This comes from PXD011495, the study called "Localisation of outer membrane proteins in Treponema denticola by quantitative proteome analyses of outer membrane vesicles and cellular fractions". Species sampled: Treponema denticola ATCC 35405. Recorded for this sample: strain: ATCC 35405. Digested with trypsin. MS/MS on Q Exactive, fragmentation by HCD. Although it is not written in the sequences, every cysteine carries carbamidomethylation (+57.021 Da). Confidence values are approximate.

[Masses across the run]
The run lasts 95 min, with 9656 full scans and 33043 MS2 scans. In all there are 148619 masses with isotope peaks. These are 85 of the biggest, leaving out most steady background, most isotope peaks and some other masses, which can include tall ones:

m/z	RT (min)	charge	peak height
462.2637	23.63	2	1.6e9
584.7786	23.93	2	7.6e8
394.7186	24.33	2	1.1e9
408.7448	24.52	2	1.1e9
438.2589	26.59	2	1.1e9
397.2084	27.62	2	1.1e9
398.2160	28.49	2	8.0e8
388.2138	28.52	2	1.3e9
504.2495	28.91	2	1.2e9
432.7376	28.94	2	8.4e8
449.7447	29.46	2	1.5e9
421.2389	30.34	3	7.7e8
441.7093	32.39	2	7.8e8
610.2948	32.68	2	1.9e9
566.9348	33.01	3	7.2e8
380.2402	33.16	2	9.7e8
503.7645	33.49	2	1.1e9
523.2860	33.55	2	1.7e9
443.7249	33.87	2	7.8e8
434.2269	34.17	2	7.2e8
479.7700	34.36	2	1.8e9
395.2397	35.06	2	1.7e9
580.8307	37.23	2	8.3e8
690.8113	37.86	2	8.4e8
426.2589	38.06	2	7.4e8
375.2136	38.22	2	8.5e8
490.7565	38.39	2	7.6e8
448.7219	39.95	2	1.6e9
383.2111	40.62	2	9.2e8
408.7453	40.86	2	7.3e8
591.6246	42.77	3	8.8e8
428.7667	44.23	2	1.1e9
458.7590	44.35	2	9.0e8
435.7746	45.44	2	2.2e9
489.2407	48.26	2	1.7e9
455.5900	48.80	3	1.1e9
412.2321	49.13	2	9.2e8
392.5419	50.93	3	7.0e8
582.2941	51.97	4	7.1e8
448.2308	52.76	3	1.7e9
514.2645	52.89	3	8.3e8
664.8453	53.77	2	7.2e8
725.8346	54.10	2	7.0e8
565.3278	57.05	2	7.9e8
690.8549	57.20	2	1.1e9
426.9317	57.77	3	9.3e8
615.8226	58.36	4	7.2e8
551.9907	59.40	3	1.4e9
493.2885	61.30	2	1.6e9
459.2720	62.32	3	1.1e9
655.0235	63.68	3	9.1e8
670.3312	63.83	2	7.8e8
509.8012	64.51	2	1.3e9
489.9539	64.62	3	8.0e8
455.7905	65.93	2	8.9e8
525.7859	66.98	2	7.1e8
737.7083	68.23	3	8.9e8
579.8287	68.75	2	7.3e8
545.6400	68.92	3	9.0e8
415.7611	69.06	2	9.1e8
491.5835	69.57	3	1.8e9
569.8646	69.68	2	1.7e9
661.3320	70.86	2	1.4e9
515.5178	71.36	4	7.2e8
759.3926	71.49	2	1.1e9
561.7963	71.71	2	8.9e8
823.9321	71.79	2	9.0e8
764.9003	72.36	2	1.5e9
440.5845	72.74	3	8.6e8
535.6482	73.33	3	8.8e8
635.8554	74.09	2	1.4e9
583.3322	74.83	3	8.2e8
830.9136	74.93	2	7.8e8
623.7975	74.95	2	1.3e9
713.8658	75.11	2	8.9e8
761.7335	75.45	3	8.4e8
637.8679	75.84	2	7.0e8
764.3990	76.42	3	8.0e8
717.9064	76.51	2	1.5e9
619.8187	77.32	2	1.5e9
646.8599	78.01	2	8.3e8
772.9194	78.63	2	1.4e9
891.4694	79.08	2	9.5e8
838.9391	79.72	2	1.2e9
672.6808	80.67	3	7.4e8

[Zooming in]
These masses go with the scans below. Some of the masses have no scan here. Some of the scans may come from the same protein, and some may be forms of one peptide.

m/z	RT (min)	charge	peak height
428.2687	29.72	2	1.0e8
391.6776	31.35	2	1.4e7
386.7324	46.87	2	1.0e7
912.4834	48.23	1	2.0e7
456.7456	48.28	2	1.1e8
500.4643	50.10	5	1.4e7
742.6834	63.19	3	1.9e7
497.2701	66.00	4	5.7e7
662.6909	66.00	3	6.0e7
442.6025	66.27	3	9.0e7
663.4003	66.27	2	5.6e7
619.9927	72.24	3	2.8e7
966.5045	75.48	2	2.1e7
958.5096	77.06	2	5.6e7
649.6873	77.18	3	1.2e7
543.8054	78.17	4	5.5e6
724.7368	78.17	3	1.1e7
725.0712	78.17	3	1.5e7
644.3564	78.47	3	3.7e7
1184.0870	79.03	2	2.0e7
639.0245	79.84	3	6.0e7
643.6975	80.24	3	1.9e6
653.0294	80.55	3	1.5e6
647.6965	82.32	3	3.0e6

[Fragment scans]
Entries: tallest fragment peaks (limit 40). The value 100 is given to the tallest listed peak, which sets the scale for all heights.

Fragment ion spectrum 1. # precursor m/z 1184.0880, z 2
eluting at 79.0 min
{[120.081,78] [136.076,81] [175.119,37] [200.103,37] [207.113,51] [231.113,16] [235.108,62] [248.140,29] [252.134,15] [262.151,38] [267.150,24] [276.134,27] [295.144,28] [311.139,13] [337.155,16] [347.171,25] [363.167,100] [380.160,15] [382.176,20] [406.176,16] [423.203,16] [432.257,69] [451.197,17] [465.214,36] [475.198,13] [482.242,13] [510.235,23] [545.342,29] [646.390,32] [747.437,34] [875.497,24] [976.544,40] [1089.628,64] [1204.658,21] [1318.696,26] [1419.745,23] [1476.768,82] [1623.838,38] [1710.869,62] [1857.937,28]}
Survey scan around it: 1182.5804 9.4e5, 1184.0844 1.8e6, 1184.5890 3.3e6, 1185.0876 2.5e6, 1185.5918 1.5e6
Leading candidate: YAQFFSFGTNDLTQTTLGLSR
Estimated confidence: almost certain
Lower-ranked matches: none
Source protein: Pyruvate, phosphate dikinase (TDE_0844, Q73PF5)
Marked peaks: 175.119: y(1), 262.151: y(2), 432.257: y(4), 545.342: y(5), 646.390: y(6), 747.437: y(7), 875.497: y(8), 976.544: y(9), 1089.628: y(10), 1204.658: y(11), 1318.696: y(12), 1419.745: y(13), 1476.768: y(14), 1623.838: y(15), 1710.869: y(16), 1857.937: y(17), 235.108: b(2), 363.167: b(3), 510.235: b(4), 207.113: a(2), 482.242: a(4), 200.103: int AQ, 248.140: int QF-CO, 267.150: int FF-CO, 276.134: int QF, 295.144: int FF, 347.171: int AQF, 382.176: int FFS, 423.203: int QFF, 120.081: F immonium, 136.076: Y immonium

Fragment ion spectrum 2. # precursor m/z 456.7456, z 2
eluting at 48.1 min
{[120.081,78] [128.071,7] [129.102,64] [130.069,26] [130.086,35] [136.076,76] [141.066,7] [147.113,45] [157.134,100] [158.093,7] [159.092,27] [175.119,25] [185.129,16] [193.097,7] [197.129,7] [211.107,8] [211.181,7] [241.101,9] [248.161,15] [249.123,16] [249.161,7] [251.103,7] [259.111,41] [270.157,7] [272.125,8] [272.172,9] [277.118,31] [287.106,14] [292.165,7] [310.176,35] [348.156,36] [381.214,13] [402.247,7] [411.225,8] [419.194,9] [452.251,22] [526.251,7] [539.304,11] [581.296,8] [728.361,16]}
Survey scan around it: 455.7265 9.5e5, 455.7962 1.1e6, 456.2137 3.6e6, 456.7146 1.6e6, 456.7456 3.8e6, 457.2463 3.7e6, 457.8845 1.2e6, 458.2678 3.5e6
Leading candidate: AIFEAAYK
Estimated confidence: almost certain
Lower-ranked matches: none
Source protein: Pyruvate, phosphate dikinase (TDE_0844, Q73PF5)
Marked peaks: 147.113: y(1), 310.176: y(2), 381.214: y(3), 452.251: y(4), 581.296: y(5), 728.361: y(6), 185.129: b(2), 129.102: y(1)-H2O, 130.086: y(1)-NH3, 292.165: y(2)-H2O, 157.134: a(2), 249.123: int FE-CO, 272.125: int EAA, 277.118: int FE, 348.156: int FEA, 419.194: int FEAA, 120.081: F immonium, 136.076: Y immonium

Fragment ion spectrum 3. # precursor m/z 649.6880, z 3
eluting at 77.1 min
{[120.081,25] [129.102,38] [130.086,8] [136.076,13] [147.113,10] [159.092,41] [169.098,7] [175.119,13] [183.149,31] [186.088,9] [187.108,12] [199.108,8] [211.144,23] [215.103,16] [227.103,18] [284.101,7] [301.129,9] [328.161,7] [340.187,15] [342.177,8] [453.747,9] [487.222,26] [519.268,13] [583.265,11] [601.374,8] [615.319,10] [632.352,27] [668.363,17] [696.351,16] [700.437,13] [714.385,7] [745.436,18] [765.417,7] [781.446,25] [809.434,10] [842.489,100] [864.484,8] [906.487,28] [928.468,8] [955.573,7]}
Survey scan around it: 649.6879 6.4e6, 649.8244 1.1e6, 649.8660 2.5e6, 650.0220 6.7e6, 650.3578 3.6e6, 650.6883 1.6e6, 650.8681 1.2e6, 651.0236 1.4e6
Leading candidate: VDVKPEIM[Oxidation]IPLIM[Oxidation]NFR
Estimated confidence: almost certain
Lower-ranked matches: none
Source protein: Pyruvate, phosphate dikinase (TDE_0844, Q73PF5)
Marked peaks: 175.119: y(1), 583.265: y(4), 696.351: y(5), 809.434: y(6), 906.487: y(7), 453.747: y(7)^2, 215.103: b(2), 668.363: b(6), 781.446: b(7), 519.268: y(4)-CH4SO, 632.352: y(5)-CH4SO, 745.436: y(6)-CH4SO, 842.489: y(7)-CH4SO, 955.573: y(8)-CH4SO, 864.484: b(8)-CH4SO, 187.108: a(2), 340.187: int PEI, 487.222: int PEIM[Oxidation], 120.081: F immonium

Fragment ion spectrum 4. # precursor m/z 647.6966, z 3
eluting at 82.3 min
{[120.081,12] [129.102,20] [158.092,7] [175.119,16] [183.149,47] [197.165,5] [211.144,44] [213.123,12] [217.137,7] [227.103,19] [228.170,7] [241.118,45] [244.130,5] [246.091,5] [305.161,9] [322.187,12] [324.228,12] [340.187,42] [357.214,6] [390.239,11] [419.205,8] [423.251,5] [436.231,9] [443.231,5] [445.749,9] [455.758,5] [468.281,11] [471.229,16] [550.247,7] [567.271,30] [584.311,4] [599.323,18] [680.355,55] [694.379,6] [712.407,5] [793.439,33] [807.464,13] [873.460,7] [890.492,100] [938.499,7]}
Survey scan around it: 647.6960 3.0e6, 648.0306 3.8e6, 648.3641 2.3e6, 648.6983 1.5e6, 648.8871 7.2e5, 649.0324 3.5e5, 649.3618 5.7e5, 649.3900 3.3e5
Leading candidate: [Delta:H(2)C(2)]-VDVKPEIMIPLIMNFR
Estimated confidence: highly likely
Lower-ranked matches: none
Source protein: Pyruvate, phosphate dikinase (TDE_0844, Q73PF5)
Marked peaks: 175.119: y(1), 322.187: y(2), 436.231: y(3), 567.271: y(4), 680.355: y(5), 793.439: y(6), 890.492: y(7), 445.749: y(7)^2, 241.118: b(2), 340.187: b(3), 468.281: b(4), 694.379: b(6), 807.464: b(7), 938.499: b(8), 158.092: y(1)-NH3, 305.161: y(2)-NH3, 419.205: y(3)-NH3, 550.247: y(4)-NH3, 873.460: y(7)-NH3, 213.123: a(2), 183.149: int IP-CO, 211.144: int IP, 227.103: int PE, 228.170: int VK, 246.091: int MN, 324.228: int IPL, 471.229: int PEIM, 584.311: int PEIMI, 120.081: F immonium

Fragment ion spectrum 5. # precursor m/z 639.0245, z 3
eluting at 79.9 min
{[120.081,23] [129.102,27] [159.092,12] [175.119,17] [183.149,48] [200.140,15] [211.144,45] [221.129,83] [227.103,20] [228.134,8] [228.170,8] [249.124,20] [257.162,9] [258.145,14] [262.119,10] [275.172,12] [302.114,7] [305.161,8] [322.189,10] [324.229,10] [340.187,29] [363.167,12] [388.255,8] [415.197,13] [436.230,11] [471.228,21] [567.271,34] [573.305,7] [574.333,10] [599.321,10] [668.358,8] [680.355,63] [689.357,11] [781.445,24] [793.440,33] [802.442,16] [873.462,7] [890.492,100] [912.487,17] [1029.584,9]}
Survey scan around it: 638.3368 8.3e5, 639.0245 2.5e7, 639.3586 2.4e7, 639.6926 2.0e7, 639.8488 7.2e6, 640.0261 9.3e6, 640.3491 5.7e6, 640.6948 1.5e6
Against scan 4, the neutral mass is about 26.02 Da lighter. Recurring here: that scan's y(1), y(2), y(3), y(4), y(5), y(6) and y(7). Shifted by that mass: scan 4's b(6) to 668.358, b(7) to 781.445, b(8) to 912.487.
Leading candidate: VDVKPEIMIPLIMNFR
Estimated confidence: almost certain
Lower-ranked matches: none
Source protein: Pyruvate, phosphate dikinase (TDE_0844, Q73PF5)
Marked peaks: 175.119: y(1), 322.189: y(2), 436.230: y(3), 567.271: y(4), 680.355: y(5), 793.440: y(6), 890.492: y(7), 668.358: b(6), 781.445: b(7), 912.487: b(8), 305.161: y(2)-NH3, 873.462: y(7)-NH3, 183.149: int IP-CO, 211.144: int IP, 227.103: int PE, 228.170: int VK, 262.119: int NF, 324.229: int IPL, 340.187: int PEI, 471.228: int PEIM, 120.081: F immonium

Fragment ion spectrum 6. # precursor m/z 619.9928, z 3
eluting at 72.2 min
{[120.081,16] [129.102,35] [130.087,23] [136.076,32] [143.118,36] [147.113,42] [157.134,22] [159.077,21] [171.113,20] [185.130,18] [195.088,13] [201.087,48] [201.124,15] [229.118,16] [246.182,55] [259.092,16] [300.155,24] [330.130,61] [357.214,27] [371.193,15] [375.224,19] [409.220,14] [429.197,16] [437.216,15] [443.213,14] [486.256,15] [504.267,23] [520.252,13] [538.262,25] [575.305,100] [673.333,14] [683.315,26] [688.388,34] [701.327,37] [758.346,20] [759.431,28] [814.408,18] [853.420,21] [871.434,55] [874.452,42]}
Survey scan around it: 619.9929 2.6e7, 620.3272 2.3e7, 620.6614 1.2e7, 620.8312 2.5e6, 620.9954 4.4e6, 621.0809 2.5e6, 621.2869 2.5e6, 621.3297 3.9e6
Leading candidate: IEGHTYLGIDAIAEEVK
Estimated confidence: almost certain
Lower-ranked matches: none
Source protein: Pyruvate, phosphate dikinase (TDE_0844, Q73PF5)
Marked peaks: 147.113: y(1), 246.182: y(2), 375.224: y(3), 504.267: y(4), 575.305: y(5), 688.388: y(6), 759.431: y(7), 874.452: y(8), 300.155: b(3), 437.216: b(4), 538.262: b(5), 701.327: b(6), 814.408: b(7), 871.434: b(8), 129.102: y(1)-H2O, 130.087: y(1)-NH3, 357.214: y(3)-H2O, 486.256: y(4)-H2O, 520.252: b(5)-H2O, 683.315: b(6)-H2O, 853.420: b(8)-H2O, 409.220: a(4), 673.333: a(6), 143.118: int LG-CO, 157.134: int AI-CO, 171.113: int LG, 185.130: int AI, 195.088: int GH, 201.087: int AE, 201.124: int ID-CO, 229.118: int ID, 259.092: int EE, 330.130: int AEE, 371.193: int DAIA, 429.197: int AEEV, 443.213: int IAEE, 136.076: Y immonium

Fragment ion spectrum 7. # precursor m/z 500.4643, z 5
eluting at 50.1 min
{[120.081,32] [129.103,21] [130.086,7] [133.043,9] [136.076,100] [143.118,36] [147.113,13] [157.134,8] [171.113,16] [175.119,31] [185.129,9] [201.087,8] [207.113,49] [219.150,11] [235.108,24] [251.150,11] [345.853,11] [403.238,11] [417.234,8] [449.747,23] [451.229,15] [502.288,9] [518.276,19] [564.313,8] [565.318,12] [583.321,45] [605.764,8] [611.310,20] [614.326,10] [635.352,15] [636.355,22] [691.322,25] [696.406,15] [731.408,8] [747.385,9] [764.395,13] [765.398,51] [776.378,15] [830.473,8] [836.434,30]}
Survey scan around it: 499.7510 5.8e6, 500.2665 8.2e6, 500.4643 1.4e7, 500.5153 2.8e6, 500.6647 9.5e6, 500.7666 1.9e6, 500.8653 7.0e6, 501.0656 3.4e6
Leading candidate: LTRPDLHLGLCGEHGARPENVR isolated at M+1
Estimated confidence: almost certain
Lower-ranked matches: none
Source protein: Pyruvate, phosphate dikinase (TDE_0844, Q73PF5)
Marked peaks: 175.119: y(1), 614.326: y(5), 449.747: y(8)^2, 518.276: y(9)^2, 345.853: y(9)^3, 611.310: y(11)^2, 691.322: y(12)^2, 776.378: y(14)^2, 583.321: b(5), 696.406: b(6), 417.234: b(7)^2, 502.288: b(9)^2, 133.043: C(cam) immonium

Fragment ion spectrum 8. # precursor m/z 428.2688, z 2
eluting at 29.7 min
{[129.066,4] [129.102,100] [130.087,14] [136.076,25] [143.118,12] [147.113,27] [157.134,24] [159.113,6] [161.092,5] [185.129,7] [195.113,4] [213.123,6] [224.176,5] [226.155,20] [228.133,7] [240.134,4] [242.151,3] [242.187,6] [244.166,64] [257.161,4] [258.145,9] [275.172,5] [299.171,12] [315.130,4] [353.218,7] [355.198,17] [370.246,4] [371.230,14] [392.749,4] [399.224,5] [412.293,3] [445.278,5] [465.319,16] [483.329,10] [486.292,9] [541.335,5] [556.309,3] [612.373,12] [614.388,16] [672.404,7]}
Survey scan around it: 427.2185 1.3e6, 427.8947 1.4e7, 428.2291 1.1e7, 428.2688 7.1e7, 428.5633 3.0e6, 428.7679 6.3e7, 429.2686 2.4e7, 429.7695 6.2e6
Leading candidate: AGIKLEPK
Estimated confidence: almost certain
Lower-ranked matches: none
Source protein: Pyruvate, phosphate dikinase (TDE_0844, Q73PF5)
Marked peaks: 147.113: y(1), 244.166: y(2), 486.292: y(4), 614.388: y(5), 392.749: y(7)^2, 129.066: b(2), 242.151: b(3), 370.246: b(4), 483.329: b(5), 612.373: b(6), 129.102: y(1)-H2O, 130.087: y(1)-NH3, 226.155: y(2)-H2O, 355.198: y(3)-H2O, 353.218: b(4)-NH3, 465.319: b(5)-H2O, 242.187: int IK, 371.230: int KLE, 412.293: int GIKL

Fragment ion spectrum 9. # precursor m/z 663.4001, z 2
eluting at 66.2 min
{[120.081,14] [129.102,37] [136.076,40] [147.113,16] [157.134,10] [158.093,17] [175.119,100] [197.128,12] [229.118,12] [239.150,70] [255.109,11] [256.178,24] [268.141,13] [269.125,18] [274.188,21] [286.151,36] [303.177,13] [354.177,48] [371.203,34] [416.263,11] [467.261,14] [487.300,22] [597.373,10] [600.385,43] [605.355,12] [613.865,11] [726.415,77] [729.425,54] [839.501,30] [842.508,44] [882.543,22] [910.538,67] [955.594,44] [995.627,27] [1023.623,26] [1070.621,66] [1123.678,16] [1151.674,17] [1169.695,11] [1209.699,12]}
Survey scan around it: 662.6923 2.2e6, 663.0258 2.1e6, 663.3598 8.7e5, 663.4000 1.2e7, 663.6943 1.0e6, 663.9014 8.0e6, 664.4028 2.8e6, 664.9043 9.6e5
Leading candidate: VRDLIEIAIQR
Estimated confidence: almost certain
Lower-ranked matches: none
Source protein: Pyruvate, phosphate dikinase (TDE_0844, Q73PF5)
Marked peaks: 175.119: y(1), 303.177: y(2), 416.263: y(3), 487.300: y(4), 600.385: y(5), 729.425: y(6), 842.508: y(7), 955.594: y(8), 1070.621: y(9), 613.865: y(10)^2, 256.178: b(2), 371.203: b(3), 597.373: b(5), 726.415: b(6), 839.501: b(7), 910.538: b(8), 1023.623: b(9), 1151.674: b(10), 158.093: y(1)-NH3, 286.151: y(2)-NH3, 1209.699: y(10)-NH3, 605.355: y(10)-NH3^2, 239.150: b(2)-NH3, 354.177: b(3)-NH3, 467.261: b(4)-NH3, 882.543: a(8), 995.627: a(9), 1123.678: a(10), 229.118: int DL

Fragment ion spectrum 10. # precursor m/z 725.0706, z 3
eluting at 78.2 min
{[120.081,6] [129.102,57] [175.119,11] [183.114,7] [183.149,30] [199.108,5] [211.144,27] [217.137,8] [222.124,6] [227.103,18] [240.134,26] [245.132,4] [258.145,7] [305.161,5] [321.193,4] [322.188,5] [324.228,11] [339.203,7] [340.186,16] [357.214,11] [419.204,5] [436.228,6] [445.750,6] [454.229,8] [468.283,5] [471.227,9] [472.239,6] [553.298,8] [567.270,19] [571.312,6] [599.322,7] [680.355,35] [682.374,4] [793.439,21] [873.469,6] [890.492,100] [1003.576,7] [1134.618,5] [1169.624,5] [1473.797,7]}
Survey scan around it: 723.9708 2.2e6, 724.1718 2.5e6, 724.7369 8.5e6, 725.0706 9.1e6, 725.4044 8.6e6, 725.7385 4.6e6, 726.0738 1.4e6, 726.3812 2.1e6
Leading candidate: EKVDVKPEIMIPLIMNFR isolated at M+1
Estimated confidence: almost certain
Lower-ranked matches: none
Source protein: Pyruvate, phosphate dikinase (TDE_0844, Q73PF5)
Marked peaks: 175.119: y(1), 322.188: y(2), 436.228: y(3), 567.270: y(4), 680.355: y(5), 793.439: y(6), 890.492: y(7), 445.750: y(7)^2, 1003.576: y(8), 1134.618: y(9), 1473.797: y(12), 258.145: b(2), 357.214: b(3), 472.239: b(4), 571.312: b(5), 1169.624: b(10), 305.161: y(2)-NH3, 419.204: y(3)-NH3, 873.469: y(7)-NH3, 240.134: b(2)-H2O, 339.203: b(3)-H2O, 340.186: b(3)-NH3, 454.229: b(4)-H2O, 553.298: b(5)-H2O, 682.374: b(6)-NH3, 183.149: int IP-CO, 199.108: int PE-CO, 211.144: int IP, 217.137: int IM-CO, 227.103: int PE, 245.132: int IM, 324.228: int IPL, 468.283: int KPEI, 471.227: int PEIM, 120.081: F immonium

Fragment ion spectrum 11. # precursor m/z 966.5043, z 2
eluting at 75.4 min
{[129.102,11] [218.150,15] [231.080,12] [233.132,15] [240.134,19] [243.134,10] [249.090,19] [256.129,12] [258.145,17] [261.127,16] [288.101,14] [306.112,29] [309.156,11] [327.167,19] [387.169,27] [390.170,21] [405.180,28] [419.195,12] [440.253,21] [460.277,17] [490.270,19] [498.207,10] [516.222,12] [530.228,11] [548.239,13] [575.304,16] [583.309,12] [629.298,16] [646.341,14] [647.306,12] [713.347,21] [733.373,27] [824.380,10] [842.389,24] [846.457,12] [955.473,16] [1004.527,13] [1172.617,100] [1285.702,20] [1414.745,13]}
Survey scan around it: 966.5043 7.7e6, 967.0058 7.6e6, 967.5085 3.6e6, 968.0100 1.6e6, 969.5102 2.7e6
Leading candidate: VGTM[Oxidation]IELPASALSADEIAK
Estimated confidence: almost certain
Lower-ranked matches: none
Source protein: Pyruvate, phosphate dikinase (TDE_0844, Q73PF5)
Marked peaks: 218.150: y(2), 460.277: y(4), 575.304: y(5), 646.341: y(6), 733.373: y(7), 846.457: y(8), 1004.527: y(10), 1172.617: y(12), 1285.702: y(13), 1414.745: y(14), 258.145: b(3), 405.180: b(4), 647.306: b(6), 240.134: b(3)-H2O, 387.169: b(4)-H2O, 583.309: b(6)-CH4SO, 629.298: b(6)-H2O, 129.102: a(2), 231.080: int TM[Oxidation]-H2O, 233.132: int M[Oxidation]I-CO, 243.134: int IE, 249.090: int TM[Oxidation], 256.129: int PAS, 261.127: int M[Oxidation]I, 288.101: int GTM[Oxidation]-H2O, 306.112: int GTM[Oxidation], 327.167: int PASA, 390.170: int M[Oxidation]IE, 419.195: int GTM[Oxidation]I, 440.253: int PASAL

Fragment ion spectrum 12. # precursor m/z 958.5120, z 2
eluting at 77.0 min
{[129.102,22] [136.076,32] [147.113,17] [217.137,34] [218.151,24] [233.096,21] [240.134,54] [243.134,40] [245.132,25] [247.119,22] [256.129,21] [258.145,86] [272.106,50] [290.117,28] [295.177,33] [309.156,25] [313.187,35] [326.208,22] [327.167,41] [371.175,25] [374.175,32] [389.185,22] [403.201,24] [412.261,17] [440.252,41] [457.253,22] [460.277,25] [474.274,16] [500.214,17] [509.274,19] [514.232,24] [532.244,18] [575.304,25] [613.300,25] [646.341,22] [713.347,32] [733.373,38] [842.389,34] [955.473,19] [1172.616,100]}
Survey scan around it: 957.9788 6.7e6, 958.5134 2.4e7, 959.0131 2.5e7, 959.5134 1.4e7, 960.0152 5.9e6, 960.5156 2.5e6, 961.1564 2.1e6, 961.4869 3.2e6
Compared with scan 11, this peptide measures about 15.98 Da lighter. Recurring here: scan 11's b(3), y(2), y(4), y(5), y(6), y(7) and y(12). Moved by the same mass: that scan's b(4) to 389.185.
Leading candidate: VGTMIELPASALSADEIAK
Estimated confidence: almost certain
Lower-ranked matches: none
Source protein: Pyruvate, phosphate dikinase (TDE_0844, Q73PF5)
Marked peaks: 147.113: y(1), 218.151: y(2), 460.277: y(4), 575.304: y(5), 646.341: y(6), 733.373: y(7), 1172.616: y(12), 258.145: b(3), 389.185: b(4), 240.134: b(3)-H2O, 371.175: b(4)-H2O, 613.300: b(6)-H2O, 129.102: a(2), 256.129: int PAS, 272.106: int GTM-H2O, 290.117: int GTM, 327.167: int PASA, 374.175: int MIE, 403.201: int GTMI, 440.252: int PASAL

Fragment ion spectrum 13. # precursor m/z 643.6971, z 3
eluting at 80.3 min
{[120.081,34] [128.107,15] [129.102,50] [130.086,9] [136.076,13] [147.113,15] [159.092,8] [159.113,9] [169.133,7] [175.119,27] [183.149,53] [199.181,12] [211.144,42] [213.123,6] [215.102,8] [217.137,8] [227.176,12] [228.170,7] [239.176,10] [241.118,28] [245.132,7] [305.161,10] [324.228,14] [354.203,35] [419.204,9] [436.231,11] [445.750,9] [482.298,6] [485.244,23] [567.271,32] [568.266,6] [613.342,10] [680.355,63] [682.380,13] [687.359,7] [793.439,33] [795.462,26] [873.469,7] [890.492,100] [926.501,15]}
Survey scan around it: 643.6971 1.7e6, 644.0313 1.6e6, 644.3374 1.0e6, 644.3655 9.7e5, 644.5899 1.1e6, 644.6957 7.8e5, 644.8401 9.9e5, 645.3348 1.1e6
Relative to scan 5, the neutral mass is about 14.02 Da heavier. The peaks in common include scan 5's y(1), y(3), y(4), y(5), y(6) and y(7). Moved by the same mass: scan 5's b(6) to 682.380, b(7) to 795.462, b(8) to 926.501.
Leading candidate: VDVKPE[Methyl]IMIPLIMNFR
Estimated confidence: highly likely
Lower-ranked matches: none
Source protein: Pyruvate, phosphate dikinase (TDE_0844, Q73PF5)
Marked peaks: 175.119: y(1), 436.231: y(3), 567.271: y(4), 680.355: y(5), 793.439: y(6), 890.492: y(7), 445.750: y(7)^2, 215.102: b(2), 682.380: b(6), 795.462: b(7), 926.501: b(8), 305.161: y(2)-NH3, 419.204: y(3)-NH3, 873.469: y(7)-NH3, 213.123: b(4)-NH3^2, 183.149: int IP-CO, 199.181: int LI-CO, 211.144: int IP, 217.137: int IM-CO, 227.176: int LI, 228.170: int VK, 241.118: int PE[Methyl], 245.132: int IM, 324.228: int IPL, 354.203: int PE[Methyl]I, 482.298: int KPE[Methyl]I, 485.244: int PE[Methyl]IM, 120.081: F immonium

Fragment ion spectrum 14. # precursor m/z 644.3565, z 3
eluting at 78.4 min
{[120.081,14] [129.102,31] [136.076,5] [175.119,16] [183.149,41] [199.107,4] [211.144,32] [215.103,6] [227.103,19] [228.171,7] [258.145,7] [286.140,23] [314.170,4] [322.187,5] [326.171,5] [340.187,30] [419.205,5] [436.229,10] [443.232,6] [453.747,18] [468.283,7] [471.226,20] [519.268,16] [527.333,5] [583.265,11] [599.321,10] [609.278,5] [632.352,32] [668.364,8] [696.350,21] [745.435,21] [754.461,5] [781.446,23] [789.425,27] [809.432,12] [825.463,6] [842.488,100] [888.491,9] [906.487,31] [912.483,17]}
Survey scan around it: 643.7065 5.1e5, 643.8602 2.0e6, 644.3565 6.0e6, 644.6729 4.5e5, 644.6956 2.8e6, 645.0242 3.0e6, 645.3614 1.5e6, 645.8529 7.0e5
Compared with scan 3, this peptide measures about 15.99 Da lighter. Recurring here: that scan's b(6), b(7), y(1), y(4), y(5), y(6), y(7) and y(7)^2.
Leading candidate: VDVKPEIMIPLIM[Oxidation]NFR
Estimated confidence: almost certain
Lower-ranked matches: none
Source protein: Pyruvate, phosphate dikinase (TDE_0844, Q73PF5)
Marked peaks: 175.119: y(1), 322.187: y(2), 436.229: y(3), 583.265: y(4), 696.350: y(5), 809.432: y(6), 906.487: y(7), 453.747: y(7)^2, 632.352: y(10)^2, 215.103: b(2), 314.170: b(3), 668.364: b(6), 781.446: b(7), 912.483: b(8), 419.205: y(3)-NH3, 519.268: y(4)-CH4SO, 745.435: y(6)-CH4SO, 842.488: y(7)-CH4SO, 326.171: b(6)-NH3^2, 340.187: int PEI, 468.283: int KPEI, 471.226: int PEIM, 120.081: F immonium

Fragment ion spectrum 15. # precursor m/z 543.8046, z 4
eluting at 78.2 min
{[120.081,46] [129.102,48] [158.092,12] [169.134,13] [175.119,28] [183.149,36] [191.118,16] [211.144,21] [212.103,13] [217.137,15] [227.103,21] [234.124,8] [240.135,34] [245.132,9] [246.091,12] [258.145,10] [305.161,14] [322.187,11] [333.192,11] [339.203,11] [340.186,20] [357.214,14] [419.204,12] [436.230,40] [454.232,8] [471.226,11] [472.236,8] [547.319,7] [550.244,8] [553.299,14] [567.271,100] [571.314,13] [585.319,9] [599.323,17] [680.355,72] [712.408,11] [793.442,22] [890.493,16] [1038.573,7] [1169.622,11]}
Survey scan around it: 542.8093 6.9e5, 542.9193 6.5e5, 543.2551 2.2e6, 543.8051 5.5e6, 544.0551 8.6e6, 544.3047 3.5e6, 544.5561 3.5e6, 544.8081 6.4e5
Against scan 5, the neutral mass is about 257.14 Da heavier. The peaks in common include scan 5's y(1), y(2), y(3), y(4), y(5), y(6) and y(7). Moved by the same mass: that scan's b(7) to 1038.573 (b(9) here), b(8) to 1169.622 (b(10) here).
Leading candidate: EKVDVKPEIMIPLIMNFR
Estimated confidence: almost certain
Lower-ranked matches: none
Source protein: Pyruvate, phosphate dikinase (TDE_0844, Q73PF5)
Marked peaks: 175.119: y(1), 322.187: y(2), 436.230: y(3), 567.271: y(4), 680.355: y(5), 793.442: y(6), 890.493: y(7), 258.145: b(2), 357.214: b(3), 472.236: b(4), 571.314: b(5), 1038.573: b(9), 1169.622: b(10), 585.319: b(10)^2, 158.092: y(1)-NH3, 305.161: y(2)-NH3, 419.204: y(3)-NH3, 550.244: y(4)-NH3, 240.135: b(2)-H2O, 339.203: b(3)-H2O, 340.186: b(3)-NH3, 454.232: b(4)-H2O, 553.299: b(5)-H2O, 183.149: int IP-CO, 211.144: int IP, 217.137: int IM-CO, 227.103: int PE, 245.132: int IM, 246.091: int MN, 471.226: int PEIM, 120.081: F immonium

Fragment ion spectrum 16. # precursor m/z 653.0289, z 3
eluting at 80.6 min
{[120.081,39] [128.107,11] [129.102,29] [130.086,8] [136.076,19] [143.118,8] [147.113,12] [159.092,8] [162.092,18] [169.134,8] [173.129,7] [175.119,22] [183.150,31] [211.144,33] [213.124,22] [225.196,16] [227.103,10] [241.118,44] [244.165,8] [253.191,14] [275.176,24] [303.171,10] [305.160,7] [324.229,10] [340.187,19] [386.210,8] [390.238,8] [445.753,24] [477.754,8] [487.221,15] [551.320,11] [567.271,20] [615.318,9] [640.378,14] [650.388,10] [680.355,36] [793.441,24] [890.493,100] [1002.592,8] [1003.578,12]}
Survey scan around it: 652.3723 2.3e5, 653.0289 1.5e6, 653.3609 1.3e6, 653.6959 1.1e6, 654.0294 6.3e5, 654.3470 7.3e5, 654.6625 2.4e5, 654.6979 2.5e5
Compared with scan 4, the neutral mass is about 16.00 Da heavier. Shared peaks include that scan's b(2), b(3), y(1), y(4), y(5), y(6), y(7) and y(7)^2.
Leading candidate: [Delta:H(2)C(2)]-VDVKPEIM[Oxidation]IPLIMNFR
Estimated confidence: highly likely
Lower-ranked matches: none
Source protein: Pyruvate, phosphate dikinase (TDE_0844, Q73PF5)
Marked peaks: 175.119: y(1), 567.271: y(4), 680.355: y(5), 793.441: y(6), 890.493: y(7), 445.753: y(7)^2, 1003.578: y(8), 241.118: b(2), 340.187: b(3), 477.754: b(8)^2, 305.160: y(2)-NH3, 213.124: a(2), 183.150: int IP-CO, 211.144: int IP, 227.103: int PE, 324.229: int IPL, 487.221: int PEIM[Oxidation], 120.081: F immonium

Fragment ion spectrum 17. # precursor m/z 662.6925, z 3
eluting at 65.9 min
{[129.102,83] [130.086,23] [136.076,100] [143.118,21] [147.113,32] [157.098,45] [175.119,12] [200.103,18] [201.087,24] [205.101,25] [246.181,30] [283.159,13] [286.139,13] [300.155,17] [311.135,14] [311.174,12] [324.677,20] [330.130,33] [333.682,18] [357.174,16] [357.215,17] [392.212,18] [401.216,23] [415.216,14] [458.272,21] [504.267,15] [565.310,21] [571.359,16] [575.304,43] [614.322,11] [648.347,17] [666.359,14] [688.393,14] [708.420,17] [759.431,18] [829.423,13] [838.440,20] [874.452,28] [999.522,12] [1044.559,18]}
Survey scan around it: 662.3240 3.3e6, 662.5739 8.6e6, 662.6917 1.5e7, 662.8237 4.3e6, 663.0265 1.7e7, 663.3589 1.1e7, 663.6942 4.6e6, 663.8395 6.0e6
Against scan 6, the neutral mass is about 128.10 Da heavier. Shared peaks include that scan's y(1), y(2), y(4), y(5), y(6), y(7) and y(8). Shifted by that mass: that scan's b(4) to 565.310 (b(5) here), b(5) to 666.359 (b(6) here), b(6) to 829.423 (b(7) here), b(8) to 999.522 (b(9) here).
Leading candidate: KIEGHTYLGIDAIAEEVK
Estimated confidence: almost certain
Lower-ranked matches: none
Source protein: Pyruvate, phosphate dikinase (TDE_0844, Q73PF5)
Marked peaks: 147.113: y(1), 246.181: y(2), 504.267: y(4), 575.304: y(5), 688.393: y(6), 759.431: y(7), 874.452: y(8), 1044.559: y(10), 565.310: b(5), 283.159: b(5)^2, 666.359: b(6), 333.682: b(6)^2, 829.423: b(7), 415.216: b(7)^2, 999.522: b(9), 614.322: b(11)^2, 129.102: y(1)-H2O, 130.086: y(1)-NH3, 357.215: y(3)-H2O, 648.347: b(6)-H2O, 324.677: b(6)-H2O^2, 201.087: int AE, 286.139: int GID, 300.155: int IEG, 330.130: int AEE, 136.076: Y immonium

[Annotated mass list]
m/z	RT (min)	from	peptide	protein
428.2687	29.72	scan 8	AGIKLEPK	Pyruvate, phosphate dikinase (Q73PF5)
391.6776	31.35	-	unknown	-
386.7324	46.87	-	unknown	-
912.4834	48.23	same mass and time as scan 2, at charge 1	AIFEAAYK	Pyruvate, phosphate dikinase (Q73PF5)
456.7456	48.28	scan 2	AIFEAAYK	Pyruvate, phosphate dikinase (Q73PF5)
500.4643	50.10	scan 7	LTRPDLHLGLCGEHGARPENVR isolated at M+1	Pyruvate, phosphate dikinase (Q73PF5)
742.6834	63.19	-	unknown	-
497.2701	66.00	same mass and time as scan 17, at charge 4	KIEGHTYLGIDAIAEEVK	Pyruvate, phosphate dikinase (Q73PF5)
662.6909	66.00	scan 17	KIEGHTYLGIDAIAEEVK	Pyruvate, phosphate dikinase (Q73PF5)
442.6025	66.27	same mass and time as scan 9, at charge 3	VRDLIEIAIQR	Pyruvate, phosphate dikinase (Q73PF5)
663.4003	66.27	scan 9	VRDLIEIAIQR	Pyruvate, phosphate dikinase (Q73PF5)
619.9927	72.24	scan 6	IEGHTYLGIDAIAEEVK	Pyruvate, phosphate dikinase (Q73PF5)
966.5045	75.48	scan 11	VGTM[Oxidation]IELPASALSADEIAK	Pyruvate, phosphate dikinase (Q73PF5)
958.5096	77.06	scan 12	VGTMIELPASALSADEIAK	Pyruvate, phosphate dikinase (Q73PF5)
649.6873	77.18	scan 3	VDVKPEIM[Oxidation]IPLIM[Oxidation]NFR	Pyruvate, phosphate dikinase (Q73PF5)
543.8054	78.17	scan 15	EKVDVKPEIMIPLIMNFR	Pyruvate, phosphate dikinase (Q73PF5)
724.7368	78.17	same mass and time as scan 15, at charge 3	EKVDVKPEIMIPLIMNFR	Pyruvate, phosphate dikinase (Q73PF5)
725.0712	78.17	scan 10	EKVDVKPEIMIPLIMNFR isolated at M+1	Pyruvate, phosphate dikinase (Q73PF5)
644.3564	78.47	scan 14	VDVKPEIMIPLIM[Oxidation]NFR	Pyruvate, phosphate dikinase (Q73PF5)
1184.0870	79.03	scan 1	YAQFFSFGTNDLTQTTLGLSR	Pyruvate, phosphate dikinase (Q73PF5)
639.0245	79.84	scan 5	VDVKPEIMIPLIMNFR	Pyruvate, phosphate dikinase (Q73PF5)
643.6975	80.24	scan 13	VDVKPE[Methyl]IMIPLIMNFR	Pyruvate, phosphate dikinase (Q73PF5)
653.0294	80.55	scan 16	[Delta:H(2)C(2)]-VDVKPEIM[Oxidation]IPLIMNFR	Pyruvate, phosphate dikinase (Q73PF5)
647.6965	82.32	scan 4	[Delta:H(2)C(2)]-VDVKPEIMIPLIMNFR	Pyruvate, phosphate dikinase (Q73PF5)

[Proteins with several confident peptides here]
- Scans 1, 2, 3, 4, 5, 6, 7, 8, 9, 10, 11, 12, 13, 14, 15, 16 and 17: 10 peptides of Pyruvate, phosphate dikinase (TDE_0844, Q73PF5). These scans cover residues 677-684, 688-705, 715-732, 744-783, 811-821, 824-845 and 880-887 of its 935 residues.